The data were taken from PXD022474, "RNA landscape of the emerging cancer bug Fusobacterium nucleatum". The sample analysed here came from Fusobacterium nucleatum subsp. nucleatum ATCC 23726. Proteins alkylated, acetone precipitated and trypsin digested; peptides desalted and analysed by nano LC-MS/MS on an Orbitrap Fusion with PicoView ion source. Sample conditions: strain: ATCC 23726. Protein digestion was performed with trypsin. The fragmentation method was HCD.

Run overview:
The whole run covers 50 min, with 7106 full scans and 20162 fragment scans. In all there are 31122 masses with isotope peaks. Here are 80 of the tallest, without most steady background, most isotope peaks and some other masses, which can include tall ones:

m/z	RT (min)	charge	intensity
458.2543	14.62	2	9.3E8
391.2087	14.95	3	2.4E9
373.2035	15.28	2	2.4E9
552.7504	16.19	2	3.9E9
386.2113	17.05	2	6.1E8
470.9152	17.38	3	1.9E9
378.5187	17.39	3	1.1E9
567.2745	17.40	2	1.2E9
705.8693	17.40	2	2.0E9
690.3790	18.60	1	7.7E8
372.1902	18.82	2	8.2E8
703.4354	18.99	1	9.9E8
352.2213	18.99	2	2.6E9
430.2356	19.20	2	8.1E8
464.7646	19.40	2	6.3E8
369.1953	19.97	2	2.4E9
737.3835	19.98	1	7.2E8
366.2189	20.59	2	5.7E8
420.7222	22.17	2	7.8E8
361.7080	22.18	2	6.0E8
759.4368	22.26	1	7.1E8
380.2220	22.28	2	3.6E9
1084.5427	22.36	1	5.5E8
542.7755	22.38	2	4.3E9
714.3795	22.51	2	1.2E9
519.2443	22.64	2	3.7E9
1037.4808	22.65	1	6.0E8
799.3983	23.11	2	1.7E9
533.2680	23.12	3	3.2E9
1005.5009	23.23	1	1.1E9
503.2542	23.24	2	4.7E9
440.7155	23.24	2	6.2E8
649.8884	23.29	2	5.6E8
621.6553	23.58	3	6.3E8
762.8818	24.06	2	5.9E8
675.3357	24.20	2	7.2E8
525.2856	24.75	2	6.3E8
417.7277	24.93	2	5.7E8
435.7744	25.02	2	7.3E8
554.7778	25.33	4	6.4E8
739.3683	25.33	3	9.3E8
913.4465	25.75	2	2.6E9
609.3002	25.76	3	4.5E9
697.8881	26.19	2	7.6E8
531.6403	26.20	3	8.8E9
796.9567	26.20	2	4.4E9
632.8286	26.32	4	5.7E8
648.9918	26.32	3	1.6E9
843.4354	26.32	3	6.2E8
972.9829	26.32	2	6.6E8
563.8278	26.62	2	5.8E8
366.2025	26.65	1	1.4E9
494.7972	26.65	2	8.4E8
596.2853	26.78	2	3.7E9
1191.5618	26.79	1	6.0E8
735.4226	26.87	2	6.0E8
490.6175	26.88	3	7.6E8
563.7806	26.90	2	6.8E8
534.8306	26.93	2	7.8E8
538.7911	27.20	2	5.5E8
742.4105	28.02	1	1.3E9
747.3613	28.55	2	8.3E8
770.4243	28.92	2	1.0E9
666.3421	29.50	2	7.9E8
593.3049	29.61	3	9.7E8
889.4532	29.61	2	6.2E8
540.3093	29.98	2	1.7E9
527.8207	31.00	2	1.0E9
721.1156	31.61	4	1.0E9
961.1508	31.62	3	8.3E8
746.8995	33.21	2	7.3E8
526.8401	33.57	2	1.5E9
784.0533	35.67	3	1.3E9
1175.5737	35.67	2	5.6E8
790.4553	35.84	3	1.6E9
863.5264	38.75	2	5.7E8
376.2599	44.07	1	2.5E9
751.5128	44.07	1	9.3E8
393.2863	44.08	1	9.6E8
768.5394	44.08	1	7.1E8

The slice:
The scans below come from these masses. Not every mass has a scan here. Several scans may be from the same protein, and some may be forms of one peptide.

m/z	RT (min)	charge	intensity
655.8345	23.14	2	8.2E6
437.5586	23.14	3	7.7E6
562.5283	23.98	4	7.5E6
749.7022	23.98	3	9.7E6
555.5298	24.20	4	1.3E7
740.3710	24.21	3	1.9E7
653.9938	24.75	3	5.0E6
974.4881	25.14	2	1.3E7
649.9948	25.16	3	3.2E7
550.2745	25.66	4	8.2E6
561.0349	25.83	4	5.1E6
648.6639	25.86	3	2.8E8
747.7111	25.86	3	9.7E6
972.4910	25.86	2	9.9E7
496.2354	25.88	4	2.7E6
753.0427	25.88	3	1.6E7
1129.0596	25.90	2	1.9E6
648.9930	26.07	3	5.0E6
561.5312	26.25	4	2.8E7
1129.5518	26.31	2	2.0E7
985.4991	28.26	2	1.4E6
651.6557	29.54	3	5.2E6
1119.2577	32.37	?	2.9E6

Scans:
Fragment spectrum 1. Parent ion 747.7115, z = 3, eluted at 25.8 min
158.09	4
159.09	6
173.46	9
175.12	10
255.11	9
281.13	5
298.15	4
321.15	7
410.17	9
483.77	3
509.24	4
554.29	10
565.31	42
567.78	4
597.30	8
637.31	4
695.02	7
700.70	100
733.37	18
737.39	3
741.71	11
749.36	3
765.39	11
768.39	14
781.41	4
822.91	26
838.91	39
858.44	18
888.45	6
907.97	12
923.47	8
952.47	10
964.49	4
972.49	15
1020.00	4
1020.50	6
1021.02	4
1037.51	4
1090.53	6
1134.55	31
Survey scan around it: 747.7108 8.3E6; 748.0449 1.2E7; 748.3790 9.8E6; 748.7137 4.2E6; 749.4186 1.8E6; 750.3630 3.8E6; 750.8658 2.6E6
Assignment: (+26.02)-DREVAPAWRPNGSVDVQYR
Probability: 0.85
Source protein: Major outer membrane protein (HMPREF0397_1003, D5RCR8)
Annotation:
158.09	4	y1-NH3
159.09	6	imm W
173.46	9	?
175.12	10	y1
255.11	9	?
281.13	5	b2-NH3
298.15	4	b2
321.15	7	y2-NH3
410.17	9	b3-NH3
483.77	3	?
509.24	4	b4-NH3
554.29	10	b9(2+)
565.31	42	y4
567.78	4	y10(2+)
597.30	8	b5
637.31	4	y11-NH3(2+)
695.02	7	?
700.70	100	y18(3+)
733.37	18	?
737.39	3	a7
741.71	11	prec-H2O(3+)
749.36	3	?
765.39	11	b7
768.39	14	?
781.41	4	b14(2+)
822.91	26	y14(2+)
838.91	39	b15(2+)
858.44	18	y15(2+)
888.45	6	b16(2+)
907.97	12	y16(2+)
923.47	8	y8
952.47	10	b17(2+)
964.49	4	?
972.49	15	y17(2+)
1020.00	4	?
1020.50	6	?
1021.02	4	?
1037.51	4	y9
1090.53	6	b9-NH3
1134.55	31	y10

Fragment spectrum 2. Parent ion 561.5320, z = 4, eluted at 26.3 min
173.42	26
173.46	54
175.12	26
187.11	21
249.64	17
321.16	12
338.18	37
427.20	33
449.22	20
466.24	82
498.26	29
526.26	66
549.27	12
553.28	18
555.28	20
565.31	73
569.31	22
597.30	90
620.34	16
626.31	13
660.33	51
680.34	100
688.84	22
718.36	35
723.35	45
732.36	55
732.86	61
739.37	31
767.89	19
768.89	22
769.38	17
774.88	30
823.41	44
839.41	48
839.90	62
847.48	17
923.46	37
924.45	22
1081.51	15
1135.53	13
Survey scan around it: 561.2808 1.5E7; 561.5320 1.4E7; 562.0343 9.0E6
Assignment: unassigned

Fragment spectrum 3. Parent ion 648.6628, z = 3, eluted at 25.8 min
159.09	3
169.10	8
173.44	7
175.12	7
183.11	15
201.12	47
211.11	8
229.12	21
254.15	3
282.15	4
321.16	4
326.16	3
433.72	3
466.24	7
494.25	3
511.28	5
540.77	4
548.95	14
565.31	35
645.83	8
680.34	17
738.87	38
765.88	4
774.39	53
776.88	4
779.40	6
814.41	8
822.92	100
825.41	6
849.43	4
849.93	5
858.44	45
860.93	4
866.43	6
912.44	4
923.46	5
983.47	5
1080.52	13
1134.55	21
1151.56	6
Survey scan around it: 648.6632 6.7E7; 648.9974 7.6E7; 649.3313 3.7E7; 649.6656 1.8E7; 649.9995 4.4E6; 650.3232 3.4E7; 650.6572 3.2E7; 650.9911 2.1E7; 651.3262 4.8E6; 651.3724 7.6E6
Compared with scan 1, this peptide measures about 297.15 Da lighter. The peaks in common include that scan's y1, y4, y8, y10, y14(2+) and y15(2+).
Assignment: EVAPAWRPNGSVDVQYR
Probability: 0.99
Source protein: Major outer membrane protein (HMPREF0397_1003, D5RCR8)
Annotation:
159.09	3	imm W
169.10	8	int AP
173.44	7	?
175.12	7	y1
183.11	15	?
201.12	47	a2
211.11	8	b2-H2O
229.12	21	b2
254.15	3	?
282.15	4	b3-H2O
321.16	4	y2-NH3
326.16	3	?
433.72	3	y7(2+)
466.24	7	y3
494.25	3	?
511.28	5	int PAWR
540.77	4	?
548.95	14	y14(3+)
565.31	35	y4
645.83	8	y11(2+)
680.34	17	y5
738.87	38	y12(2+)
765.88	4	y13-NH3(2+)
774.39	53	y13(2+)
776.88	4	?
779.40	6	y6
814.41	8	y14-NH3(2+)
822.92	100	y14(2+)
825.41	6	?
849.43	4	y15-H2O(2+)
849.93	5	y15-NH3(2+)
858.44	45	y15(2+)
860.93	4	?
866.43	6	y7
912.44	4	?
923.46	5	y8
983.47	5	?
1080.52	13	?
1134.55	21	y10
1151.56	6	?

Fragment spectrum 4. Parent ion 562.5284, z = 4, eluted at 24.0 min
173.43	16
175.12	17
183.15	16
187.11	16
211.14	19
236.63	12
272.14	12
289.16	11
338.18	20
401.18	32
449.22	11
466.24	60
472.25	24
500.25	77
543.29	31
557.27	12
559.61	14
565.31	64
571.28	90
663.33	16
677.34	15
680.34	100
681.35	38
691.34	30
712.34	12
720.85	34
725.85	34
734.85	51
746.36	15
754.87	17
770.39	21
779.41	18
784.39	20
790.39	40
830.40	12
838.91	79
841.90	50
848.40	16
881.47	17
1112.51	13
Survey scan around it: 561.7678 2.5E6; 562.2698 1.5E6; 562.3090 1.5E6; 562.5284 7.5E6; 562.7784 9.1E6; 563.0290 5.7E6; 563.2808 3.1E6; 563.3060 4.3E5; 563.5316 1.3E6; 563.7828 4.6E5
Compared with scan 1, this peptide measures about 5.97 Da heavier. The peaks in common include that scan's y1 and y4. Moved by the same mass, divided by the ion's charge: scan 1's b9(2+) to 557.27, b14(2+) to 784.39, b15(2+) to 841.90.
Assignment: DREVAPAW(+31.99)RPNGSVDVQYR
Probability: 0.85
Source protein: Major outer membrane protein (HMPREF0397_1003, D5RCR8)
Annotation:
173.43	16	?
175.12	17	y1
183.15	16	?
187.11	16	int SV
211.14	19	?
236.63	12	?
272.14	12	b2
289.16	11	?
338.18	20	y2
401.18	32	b3
449.22	11	y3-NH3
466.24	60	y3
472.25	24	a4
500.25	77	b4
543.29	31	a5
557.27	12	b9(2+)
559.61	14	y14(3+)
565.31	64	y4
571.28	90	b5
663.33	16	?
677.34	15	?
680.34	100	y5
681.35	38	?
691.34	30	b12(2+)
712.34	12	?
720.85	34	?
725.85	34	b13-H2O(2+)
734.85	51	b13(2+)
746.36	15	y12-NH3(2+)
754.87	17	y12(2+)
770.39	21	?
779.41	18	y6
784.39	20	b14(2+)
790.39	40	y13(2+)
830.40	12	y14-NH3(2+)
838.91	79	y14(2+)
841.90	50	b15(2+)
848.40	16	?
881.47	17	?
1112.51	13	?

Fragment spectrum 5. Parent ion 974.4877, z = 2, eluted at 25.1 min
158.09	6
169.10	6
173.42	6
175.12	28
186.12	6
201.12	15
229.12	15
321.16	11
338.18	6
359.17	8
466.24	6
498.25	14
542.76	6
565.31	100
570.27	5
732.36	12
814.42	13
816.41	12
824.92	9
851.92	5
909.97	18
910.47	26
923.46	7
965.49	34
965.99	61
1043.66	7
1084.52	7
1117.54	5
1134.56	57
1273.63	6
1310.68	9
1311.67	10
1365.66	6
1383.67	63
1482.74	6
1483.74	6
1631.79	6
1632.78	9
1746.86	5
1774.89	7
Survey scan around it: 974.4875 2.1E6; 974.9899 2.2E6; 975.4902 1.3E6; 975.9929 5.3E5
Relative to scan 3, the neutral mass is about 3.99 Da heavier. The peaks in common include that scan's b2, y1, y3, y4, y8 and y10. Shifted by that mass, divided by the ion's charge: that scan's y14(2+) to 824.92.
Assignment: EVAPAW(+3.99)RPNGSVDVQYR
Probability: 0.85
Source protein: Major outer membrane protein (HMPREF0397_1003, D5RCR8)
Annotation:
158.09	6	y1-NH3
169.10	6	int AP
173.42	6	?
175.12	28	y1
186.12	6	?
201.12	15	a2
229.12	15	b2
321.16	11	y2-NH3
338.18	6	y2
359.17	8	int PAW(+3.99)
466.24	6	y3
498.25	14	?
542.76	6	?
565.31	100	y4
570.27	5	?
732.36	12	y12-NH3(2+)
814.42	13	b7
816.41	12	y14-NH3(2+)
824.92	9	y14(2+)
851.92	5	y15-NH3(2+)
909.97	18	y16(2+)
910.47	26	y16(2+) iso1
923.46	7	y8
965.49	34	prec-H2O(2+)
965.99	61	prec-NH3(2+)
1043.66	7	?
1084.52	7	?
1117.54	5	?
1134.56	57	y10
1273.63	6	y11-NH3
1310.68	9	?
1311.67	10	?
1365.66	6	b13-H2O
1383.67	63	b13
1482.74	6	b14
1483.74	6	b14 iso1
1631.79	6	y14-NH3
1632.78	9	?
1746.86	5	?
1774.89	7	?

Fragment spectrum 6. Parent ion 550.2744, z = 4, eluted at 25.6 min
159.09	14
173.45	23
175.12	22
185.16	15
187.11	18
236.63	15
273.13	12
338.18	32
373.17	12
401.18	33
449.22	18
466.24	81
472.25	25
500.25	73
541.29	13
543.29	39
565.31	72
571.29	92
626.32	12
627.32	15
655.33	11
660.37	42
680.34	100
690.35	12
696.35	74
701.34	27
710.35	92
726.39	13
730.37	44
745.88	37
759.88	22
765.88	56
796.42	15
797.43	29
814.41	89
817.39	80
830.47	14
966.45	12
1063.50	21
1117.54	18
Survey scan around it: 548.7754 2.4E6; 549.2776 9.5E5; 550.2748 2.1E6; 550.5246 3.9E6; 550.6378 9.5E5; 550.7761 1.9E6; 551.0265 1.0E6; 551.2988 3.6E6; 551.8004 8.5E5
Compared with scan 1, the neutral mass is about 43.04 Da lighter. The peaks in common include scan 1's y1 and y4. Moved by the same mass, divided by the ion's charge: that scan's b14(2+) to 759.88, b15(2+) to 817.39.
Assignment: DREVAPAWRPN(-17.03)GSVDVQYR
Probability: 0.70
Source protein: Major outer membrane protein (HMPREF0397_1003, D5RCR8), if the peptide is right
Annotation:
159.09	14	imm W
173.45	23	?
175.12	22	y1
185.16	15	?
187.11	18	?
236.63	15	?
273.13	12	?
338.18	32	y2
373.17	12	?
401.18	33	b3
449.22	18	y3-NH3
466.24	81	y3
472.25	25	a4
500.25	73	b4
541.29	13	b9(2+)
543.29	39	a5
565.31	72	y4
571.29	92	b5
626.32	12	?
627.32	15	?
655.33	11	?
660.37	42	?
680.34	100	y5
690.35	12	?
696.35	74	?
701.34	27	b13-H2O(2+)
710.35	92	b13(2+)
726.39	13	?
730.37	44	y12(2+)
745.88	37	?
759.88	22	b14(2+)
765.88	56	y13(2+)
796.42	15	?
797.43	29	?
814.41	89	y14(2+)
817.39	80	b15(2+)
830.47	14	?
966.45	12	?
1063.50	21	?
1117.54	18	y10

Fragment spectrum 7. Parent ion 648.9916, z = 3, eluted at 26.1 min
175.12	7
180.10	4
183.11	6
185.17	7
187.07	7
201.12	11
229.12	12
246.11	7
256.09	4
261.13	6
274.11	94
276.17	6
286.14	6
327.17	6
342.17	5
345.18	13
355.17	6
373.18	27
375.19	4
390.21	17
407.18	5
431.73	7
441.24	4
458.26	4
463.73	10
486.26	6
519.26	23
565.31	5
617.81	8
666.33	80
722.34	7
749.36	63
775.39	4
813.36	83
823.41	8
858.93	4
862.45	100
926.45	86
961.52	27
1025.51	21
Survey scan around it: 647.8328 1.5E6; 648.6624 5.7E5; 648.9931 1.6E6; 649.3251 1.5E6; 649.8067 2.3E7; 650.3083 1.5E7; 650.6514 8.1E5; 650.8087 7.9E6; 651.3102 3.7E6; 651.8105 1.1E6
Assignment: EVAPAWRPN(+0.98)GSVDVQYR
Probability: 0.40
Source protein: Major outer membrane protein (HMPREF0397_1003, D5RCR8), if the peptide is right
Annotation:
175.12	7	y1
180.10	4	?
183.11	6	?
185.17	7	?
187.07	7	?
201.12	11	a2
229.12	12	b2
246.11	7	?
256.09	4	?
261.13	6	?
274.11	94	?
276.17	6	?
286.14	6	?
327.17	6	?
342.17	5	?
345.18	13	?
355.17	6	?
373.18	27	?
375.19	4	?
390.21	17	y6(2+)
407.18	5	?
431.73	7	?
441.24	4	?
458.26	4	?
463.73	10	?
486.26	6	?
519.26	23	?
565.31	5	y4
617.81	8	?
666.33	80	?
722.34	7	?
749.36	63	?
775.39	4	?
813.36	83	?
823.41	8	y14(2+)
858.93	4	y15(2+)
862.45	100	?
926.45	86	?
961.52	27	?
1025.51	21	?

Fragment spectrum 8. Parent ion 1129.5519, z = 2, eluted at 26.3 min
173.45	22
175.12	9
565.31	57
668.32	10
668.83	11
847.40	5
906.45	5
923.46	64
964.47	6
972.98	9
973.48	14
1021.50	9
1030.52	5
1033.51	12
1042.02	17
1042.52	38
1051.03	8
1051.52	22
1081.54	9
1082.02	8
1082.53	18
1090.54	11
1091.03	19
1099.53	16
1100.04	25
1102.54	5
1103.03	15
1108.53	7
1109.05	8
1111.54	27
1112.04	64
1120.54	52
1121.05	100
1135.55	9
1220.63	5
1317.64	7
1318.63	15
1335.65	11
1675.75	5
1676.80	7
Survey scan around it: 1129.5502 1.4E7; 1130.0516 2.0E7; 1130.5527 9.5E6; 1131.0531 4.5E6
Assignment: unknown

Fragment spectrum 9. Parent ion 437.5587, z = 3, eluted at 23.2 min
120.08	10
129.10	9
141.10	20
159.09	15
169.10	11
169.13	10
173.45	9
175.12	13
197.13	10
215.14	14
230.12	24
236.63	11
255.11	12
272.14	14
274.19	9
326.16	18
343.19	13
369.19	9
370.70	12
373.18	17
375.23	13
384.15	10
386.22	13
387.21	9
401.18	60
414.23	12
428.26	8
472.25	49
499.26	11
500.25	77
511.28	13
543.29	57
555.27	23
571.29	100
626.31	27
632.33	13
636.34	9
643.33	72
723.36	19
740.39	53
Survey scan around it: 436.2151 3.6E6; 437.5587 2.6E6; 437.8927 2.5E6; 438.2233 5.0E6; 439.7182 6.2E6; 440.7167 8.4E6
Compared with scan 4, the neutral mass is about 936.43 Da lighter. The peaks in common include scan 4's b2, b3, b4 and b5. Shifted by that mass, divided by the ion's charge: scan 4's y14(2+) to 370.70 (y6(2+) here).
Assignment: DREVAPAWRPN
Probability: 0.99
Source protein: Major outer membrane protein (HMPREF0397_1003, D5RCR8)
Annotation:
120.08	10	?
129.10	9	?
141.10	20	int AP-CO
159.09	15	imm W
169.10	11	int AP
169.13	10	?
173.45	9	?
175.12	13	?
197.13	10	?
215.14	14	?
230.12	24	y2
236.63	11	?
255.11	12	b2-NH3
272.14	14	b2
274.19	9	?
326.16	18	b6-NH3(2+)
343.19	13	int WR
369.19	9	y3-NH3
370.70	12	y6(2+)
373.18	17	a3
375.23	13	?
384.15	10	b3-NH3
386.22	13	y3
387.21	9	?
401.18	60	b3
414.23	12	int AWR
428.26	8	?
472.25	49	a4
499.26	11	?
500.25	77	b4
511.28	13	int PAWR
543.29	57	a5
555.27	23	y4-NH3
571.29	100	b5
626.31	27	y5-NH3
632.33	13	?
636.34	9	?
643.33	72	y5
723.36	19	y6-NH3
740.39	53	y6

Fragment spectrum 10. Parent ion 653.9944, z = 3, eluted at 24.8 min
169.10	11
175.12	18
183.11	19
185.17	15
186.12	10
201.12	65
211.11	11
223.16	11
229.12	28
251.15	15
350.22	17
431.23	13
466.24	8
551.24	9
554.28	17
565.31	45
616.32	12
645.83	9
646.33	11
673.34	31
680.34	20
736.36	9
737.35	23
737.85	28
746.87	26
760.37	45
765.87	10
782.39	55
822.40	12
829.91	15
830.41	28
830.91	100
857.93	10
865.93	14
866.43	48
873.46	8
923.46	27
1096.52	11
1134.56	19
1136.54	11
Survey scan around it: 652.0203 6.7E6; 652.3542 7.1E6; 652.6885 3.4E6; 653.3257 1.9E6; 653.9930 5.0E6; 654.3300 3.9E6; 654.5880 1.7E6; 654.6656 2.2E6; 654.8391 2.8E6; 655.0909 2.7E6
Relative to scan 3, the neutral mass is about 15.99 Da heavier. The peaks in common include scan 3's b2, y1, y3, y4, y5, y7, y10 and y11(2+). Shifted by that mass, divided by the ion's charge: that scan's y12(2+) to 746.87, y13(2+) to 782.39, y14(2+) to 830.91, y14(3+) to 554.28.
Assignment: EVAPAW(+15.99)RPNGSVDVQYR
Probability: 0.90
Source protein: Major outer membrane protein (HMPREF0397_1003, D5RCR8)
Annotation:
169.10	11	int AP
175.12	18	y1
183.11	19	?
185.17	15	?
186.12	10	?
201.12	65	a2
211.11	11	b2-H2O
223.16	11	?
229.12	28	b2
251.15	15	?
350.22	17	?
431.23	13	?
466.24	8	y3
551.24	9	?
554.28	17	y14(3+)
565.31	45	y4
616.32	12	?
645.83	9	y11(2+)
646.33	11	y11(2+) iso1
673.34	31	?
680.34	20	y5
736.36	9	?
737.35	23	?
737.85	28	?
746.87	26	y12(2+)
760.37	45	?
765.87	10	?
782.39	55	y13(2+)
822.40	12	y14-NH3(2+)
829.91	15	?
830.41	28	?
830.91	100	y14(2+)
857.93	10	y15-NH3(2+)
865.93	14	?
866.43	48	y7
873.46	8	?
923.46	27	?
1096.52	11	?
1134.56	19	y10
1136.54	11	?

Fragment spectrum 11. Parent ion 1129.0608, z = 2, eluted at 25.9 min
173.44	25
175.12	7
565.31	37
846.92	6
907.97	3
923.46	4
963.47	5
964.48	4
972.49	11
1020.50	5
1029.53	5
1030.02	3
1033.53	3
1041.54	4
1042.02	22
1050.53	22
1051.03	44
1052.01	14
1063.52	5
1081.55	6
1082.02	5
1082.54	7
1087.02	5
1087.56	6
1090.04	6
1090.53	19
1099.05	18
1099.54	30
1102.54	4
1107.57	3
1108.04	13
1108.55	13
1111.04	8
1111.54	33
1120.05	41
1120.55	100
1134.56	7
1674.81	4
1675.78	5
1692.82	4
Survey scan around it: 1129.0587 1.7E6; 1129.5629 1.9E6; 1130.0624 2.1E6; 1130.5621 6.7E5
Assignment: (+42.01)-DREVAPAWRPNGSVDVQYR
Probability: 0.30
Source protein: Major outer membrane protein (HMPREF0397_1003, D5RCR8), if the peptide is right
Annotation:
173.44	25	?
175.12	7	y1
565.31	37	y4
846.92	6	b15(2+)
907.97	3	y16(2+)
923.46	4	y8
963.47	5	y17-H2O(2+)
964.48	4	?
972.49	11	y17(2+)
1020.50	5	?
1029.53	5	?
1030.02	3	?
1033.53	3	?
1041.54	4	y18-H2O(2+)
1042.02	22	b18(2+)
1050.53	22	y18(2+)
1051.03	44	y18(2+) iso1
1052.01	14	?
1063.52	5	?
1081.55	6	?
1082.02	5	?
1082.54	7	?
1087.02	5	?
1087.56	6	?
1090.04	6	?
1090.53	19	?
1099.05	18	?
1099.54	30	?
1102.54	4	?
1107.57	3	?
1108.04	13	?
1108.55	13	?
1111.04	8	?
1111.54	33	?
1120.05	41	prec-H2O(2+)
1120.55	100	prec-NH3(2+)
1134.56	7	y10
1674.81	4	b15-H2O
1675.78	5	b15-NH3
1692.82	4	b15

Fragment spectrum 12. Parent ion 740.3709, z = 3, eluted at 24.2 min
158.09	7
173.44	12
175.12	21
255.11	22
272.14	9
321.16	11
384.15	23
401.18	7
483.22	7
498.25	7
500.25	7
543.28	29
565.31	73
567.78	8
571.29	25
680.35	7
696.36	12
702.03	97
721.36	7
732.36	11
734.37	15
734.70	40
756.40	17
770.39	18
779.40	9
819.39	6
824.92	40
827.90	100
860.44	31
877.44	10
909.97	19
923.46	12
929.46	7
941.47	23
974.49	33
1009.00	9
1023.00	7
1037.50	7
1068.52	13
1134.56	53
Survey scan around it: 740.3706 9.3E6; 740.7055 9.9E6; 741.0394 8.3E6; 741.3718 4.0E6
Relative to scan 5, this peptide measures about 271.13 Da heavier. Recurring here: scan 5's y1, y4, y8, y10, y14(2+) and y16(2+). Moved by the same mass: that scan's b2 to 500.25 (b4 here).
Assignment: DREVAPAW(+3.99)RPNGSVDVQYR
Probability: 0.85
Source protein: Major outer membrane protein (HMPREF0397_1003, D5RCR8)
Annotation:
158.09	7	y1-NH3
173.44	12	?
175.12	21	y1
255.11	22	b2-NH3
272.14	9	b2
321.16	11	y2-NH3
384.15	23	b3-NH3
401.18	7	b3
483.22	7	b4-NH3
498.25	7	?
500.25	7	b4
543.28	29	b9(2+)
565.31	73	y4
567.78	8	y10(2+)
571.29	25	b5
680.35	7	?
696.36	12	?
702.03	97	y18(3+)
721.36	7	b7-H2O
732.36	11	y12-NH3(2+)
734.37	15	prec-H2O(3+)
734.70	40	prec-NH3(3+)
756.40	17	?
770.39	18	b14(2+)
779.40	9	y6
819.39	6	b15-NH3(2+)
824.92	40	y14(2+)
827.90	100	b15(2+)
860.44	31	y15(2+)
877.44	10	b16(2+)
909.97	19	y16(2+)
923.46	12	y8
929.46	7	b8
941.47	23	b17(2+)
974.49	33	y17(2+)
1009.00	9	?
1023.00	7	b18(2+)
1037.50	7	y9
1068.52	13	b9-NH3
1134.56	53	y10

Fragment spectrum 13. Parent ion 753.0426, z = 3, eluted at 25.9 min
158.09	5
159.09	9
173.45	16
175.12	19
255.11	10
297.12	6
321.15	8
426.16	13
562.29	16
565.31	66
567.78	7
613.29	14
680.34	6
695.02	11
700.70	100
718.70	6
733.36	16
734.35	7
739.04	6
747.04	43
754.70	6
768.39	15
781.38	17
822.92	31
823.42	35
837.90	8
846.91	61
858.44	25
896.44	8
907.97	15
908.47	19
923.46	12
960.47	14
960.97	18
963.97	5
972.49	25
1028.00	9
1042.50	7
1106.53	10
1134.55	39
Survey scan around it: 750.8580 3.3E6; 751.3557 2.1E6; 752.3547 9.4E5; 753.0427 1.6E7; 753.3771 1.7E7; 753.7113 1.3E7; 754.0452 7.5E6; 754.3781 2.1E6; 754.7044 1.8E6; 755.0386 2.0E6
Relative to scan 4, the neutral mass is about 10.02 Da heavier. Recurring here: scan 4's y1, y4 and y5. Shifted by that mass, divided by the ion's charge: scan 4's b9(2+) to 562.29, b15(2+) to 846.91.
Assignment: (+42.01)-DREVAPAWRPNGSVDVQYR
Probability: 0.75
Source protein: Major outer membrane protein (HMPREF0397_1003, D5RCR8), if the peptide is right
Annotation:
158.09	5	y1-NH3
159.09	9	imm W
173.45	16	?
175.12	19	y1
255.11	10	?
297.12	6	b2-NH3
321.15	8	y2-NH3
426.16	13	b3-NH3
562.29	16	b9(2+)
565.31	66	y4
567.78	7	y10(2+)
613.29	14	b5
680.34	6	y5
695.02	11	?
700.70	100	y18(3+)
718.70	6	?
733.36	16	?
734.35	7	?
739.04	6	?
747.04	43	prec-H2O(3+)
754.70	6	?
768.39	15	?
781.38	17	b7
822.92	31	y14(2+)
823.42	35	y14(2+) iso1
837.90	8	b15-H2O(2+)
846.91	61	b15(2+)
858.44	25	y15(2+)
896.44	8	b16(2+)
907.97	15	y16(2+)
908.47	19	y16(2+) iso1
923.46	12	y8
960.47	14	b17(2+)
960.97	18	b17(2+) iso1
963.97	5	y17-NH3(2+)
972.49	25	y17(2+)
1028.00	9	?
1042.50	7	?
1106.53	10	b9-NH3
1134.55	39	y10

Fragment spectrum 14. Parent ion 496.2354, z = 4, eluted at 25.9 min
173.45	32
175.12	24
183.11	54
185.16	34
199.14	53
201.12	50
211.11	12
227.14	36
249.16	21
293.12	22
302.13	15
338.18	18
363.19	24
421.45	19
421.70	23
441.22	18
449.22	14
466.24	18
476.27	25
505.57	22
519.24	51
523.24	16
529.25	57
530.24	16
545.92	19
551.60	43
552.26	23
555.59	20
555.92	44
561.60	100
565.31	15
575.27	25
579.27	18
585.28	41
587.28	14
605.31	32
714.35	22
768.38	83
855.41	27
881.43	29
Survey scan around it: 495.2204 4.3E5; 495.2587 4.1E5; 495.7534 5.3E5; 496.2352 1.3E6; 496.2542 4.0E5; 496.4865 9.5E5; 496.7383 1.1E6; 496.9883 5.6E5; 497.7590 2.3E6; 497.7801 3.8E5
Assignment: no reliable match

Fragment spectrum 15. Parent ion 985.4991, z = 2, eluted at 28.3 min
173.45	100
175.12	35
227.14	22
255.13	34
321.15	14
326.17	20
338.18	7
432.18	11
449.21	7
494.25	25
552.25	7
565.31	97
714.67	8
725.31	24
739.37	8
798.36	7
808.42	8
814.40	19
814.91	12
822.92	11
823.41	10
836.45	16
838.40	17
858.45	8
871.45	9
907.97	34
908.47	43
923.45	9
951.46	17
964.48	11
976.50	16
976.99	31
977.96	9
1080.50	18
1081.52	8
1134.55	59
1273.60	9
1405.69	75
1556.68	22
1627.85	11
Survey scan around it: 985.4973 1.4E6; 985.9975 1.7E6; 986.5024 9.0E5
Against scan 3, the neutral mass is about 26.02 Da heavier. Recurring here: scan 3's y1, y4, y8, y10, y14(2+) and y15(2+). Moved by the same mass: that scan's b2 to 255.13.
Assignment: (+26.02)-EVAPAWRPNGSVDVQYR
Probability: 0.90
Source protein: Major outer membrane protein (HMPREF0397_1003, D5RCR8)
Annotation:
173.45	100	?
175.12	35	y1
227.14	22	a2
255.13	34	b2
321.15	14	y2-NH3
326.17	20	b3
338.18	7	y2
432.18	11	?
449.21	7	y3-NH3
494.25	25	b5
552.25	7	?
565.31	97	y4
714.67	8	?
725.31	24	?
739.37	8	?
798.36	7	?
808.42	8	?
814.40	19	y14-NH3(2+)
814.91	12	?
822.92	11	y14(2+)
823.41	10	?
836.45	16	b7
838.40	17	?
858.45	8	y15(2+)
871.45	9	?
907.97	34	y16(2+)
908.47	43	y16(2+) iso1
923.45	9	y8
951.46	17	?
964.48	11	?
976.50	16	prec-H2O(2+)
976.99	31	prec-NH3(2+)
977.96	9	?
1080.50	18	?
1081.52	8	?
1134.55	59	y10
1273.60	9	?
1405.69	75	b13
1556.68	22	?
1627.85	11	?

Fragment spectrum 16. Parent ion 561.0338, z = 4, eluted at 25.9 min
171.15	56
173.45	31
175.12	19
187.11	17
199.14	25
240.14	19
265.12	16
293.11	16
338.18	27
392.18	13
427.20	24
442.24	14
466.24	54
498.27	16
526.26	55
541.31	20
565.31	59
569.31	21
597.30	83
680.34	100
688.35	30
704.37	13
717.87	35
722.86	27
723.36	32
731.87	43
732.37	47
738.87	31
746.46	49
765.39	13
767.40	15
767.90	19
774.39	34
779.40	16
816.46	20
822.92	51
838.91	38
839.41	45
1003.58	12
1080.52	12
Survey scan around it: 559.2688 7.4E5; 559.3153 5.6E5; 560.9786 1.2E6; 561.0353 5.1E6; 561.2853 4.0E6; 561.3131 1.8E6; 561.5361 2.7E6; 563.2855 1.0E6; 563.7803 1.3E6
Same neutral mass as scan 1, at another charge and at about the same time. The peaks in common include that scan's b5, b7, b15(2+), y1, y4 and y14(2+).
Assignment: (+26.02)-DREVAPAWRPNGSVDVQYR
Probability: 0.75
Source protein: Major outer membrane protein (HMPREF0397_1003, D5RCR8), if the peptide is right
Annotation:
171.15	56	?
173.45	31	?
175.12	19	y1
187.11	17	int SV
199.14	25	?
240.14	19	int APA
265.12	16	?
293.11	16	?
338.18	27	y2
392.18	13	?
427.20	24	b3
442.24	14	?
466.24	54	y3
498.27	16	a4
526.26	55	b4
541.31	20	?
565.31	59	y4
569.31	21	a5
597.30	83	b5
680.34	100	y5
688.35	30	b12(2+)
704.37	13	?
717.87	35	?
722.86	27	b13-H2O(2+)
723.36	32	b13-H2O(2+) iso1
731.87	43	b13(2+)
732.37	47	b13(2+) iso1
738.87	31	y12(2+)
746.46	49	?
765.39	13	b7
767.40	15	?
767.90	19	?
774.39	34	y13(2+)
779.40	16	y6
816.46	20	?
822.92	51	y14(2+)
838.91	38	b15(2+)
839.41	45	b15(2+) iso1
1003.58	12	?
1080.52	12	?

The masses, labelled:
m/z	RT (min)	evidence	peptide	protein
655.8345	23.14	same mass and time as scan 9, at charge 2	DREVAPAWRPN	Major outer membrane protein (D5RCR8)
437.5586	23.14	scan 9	DREVAPAWRPN	Major outer membrane protein (D5RCR8)
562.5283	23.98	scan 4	DREVAPAW(+31.99)RPNGSVDVQYR	Major outer membrane protein (D5RCR8)
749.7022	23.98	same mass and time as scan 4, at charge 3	DREVAPAW(+31.99)RPNGSVDVQYR	Major outer membrane protein (D5RCR8)
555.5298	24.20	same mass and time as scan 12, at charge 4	DREVAPAW(+3.99)RPNGSVDVQYR	Major outer membrane protein (D5RCR8)
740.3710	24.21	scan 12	DREVAPAW(+3.99)RPNGSVDVQYR	Major outer membrane protein (D5RCR8)
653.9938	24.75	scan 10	EVAPAW(+15.99)RPNGSVDVQYR	Major outer membrane protein (D5RCR8)
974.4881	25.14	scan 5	EVAPAW(+3.99)RPNGSVDVQYR	Major outer membrane protein (D5RCR8)
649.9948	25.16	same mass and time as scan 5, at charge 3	EVAPAW(+3.99)RPNGSVDVQYR	Major outer membrane protein (D5RCR8)
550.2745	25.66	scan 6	DREVAPAWRPN(-17.03)GSVDVQYR (uncertain)	Major outer membrane protein (D5RCR8), if the peptide is right
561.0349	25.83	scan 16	(+26.02)-DREVAPAWRPNGSVDVQYR (uncertain)	Major outer membrane protein (D5RCR8), if the peptide is right
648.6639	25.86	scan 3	EVAPAWRPNGSVDVQYR	Major outer membrane protein (D5RCR8)
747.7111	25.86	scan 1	(+26.02)-DREVAPAWRPNGSVDVQYR	Major outer membrane protein (D5RCR8)
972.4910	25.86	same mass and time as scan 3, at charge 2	EVAPAWRPNGSVDVQYR	Major outer membrane protein (D5RCR8)
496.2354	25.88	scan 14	unknown	-
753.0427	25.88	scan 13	(+42.01)-DREVAPAWRPNGSVDVQYR (uncertain)	Major outer membrane protein (D5RCR8), if the peptide is right
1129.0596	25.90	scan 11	(+42.01)-DREVAPAWRPNGSVDVQYR (only a guess)	Major outer membrane protein (D5RCR8), if the peptide is right
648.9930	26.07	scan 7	EVAPAWRPN(+0.98)GSVDVQYR (only a guess)	Major outer membrane protein (D5RCR8), if the peptide is right
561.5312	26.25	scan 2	unknown	-
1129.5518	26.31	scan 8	unknown	-
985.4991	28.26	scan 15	(+26.02)-EVAPAWRPNGSVDVQYR	Major outer membrane protein (D5RCR8)
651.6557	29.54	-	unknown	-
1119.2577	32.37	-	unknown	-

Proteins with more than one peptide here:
- Scans 1, 3, 4, 5, 9, 10, 12 and 15: 3 peptides of Major outer membrane protein (HMPREF0397_1003, D5RCR8). These scans cover residues 47-65 of its 368 residues. Scans 6, 7, 11, 13 and 16 may belong here too.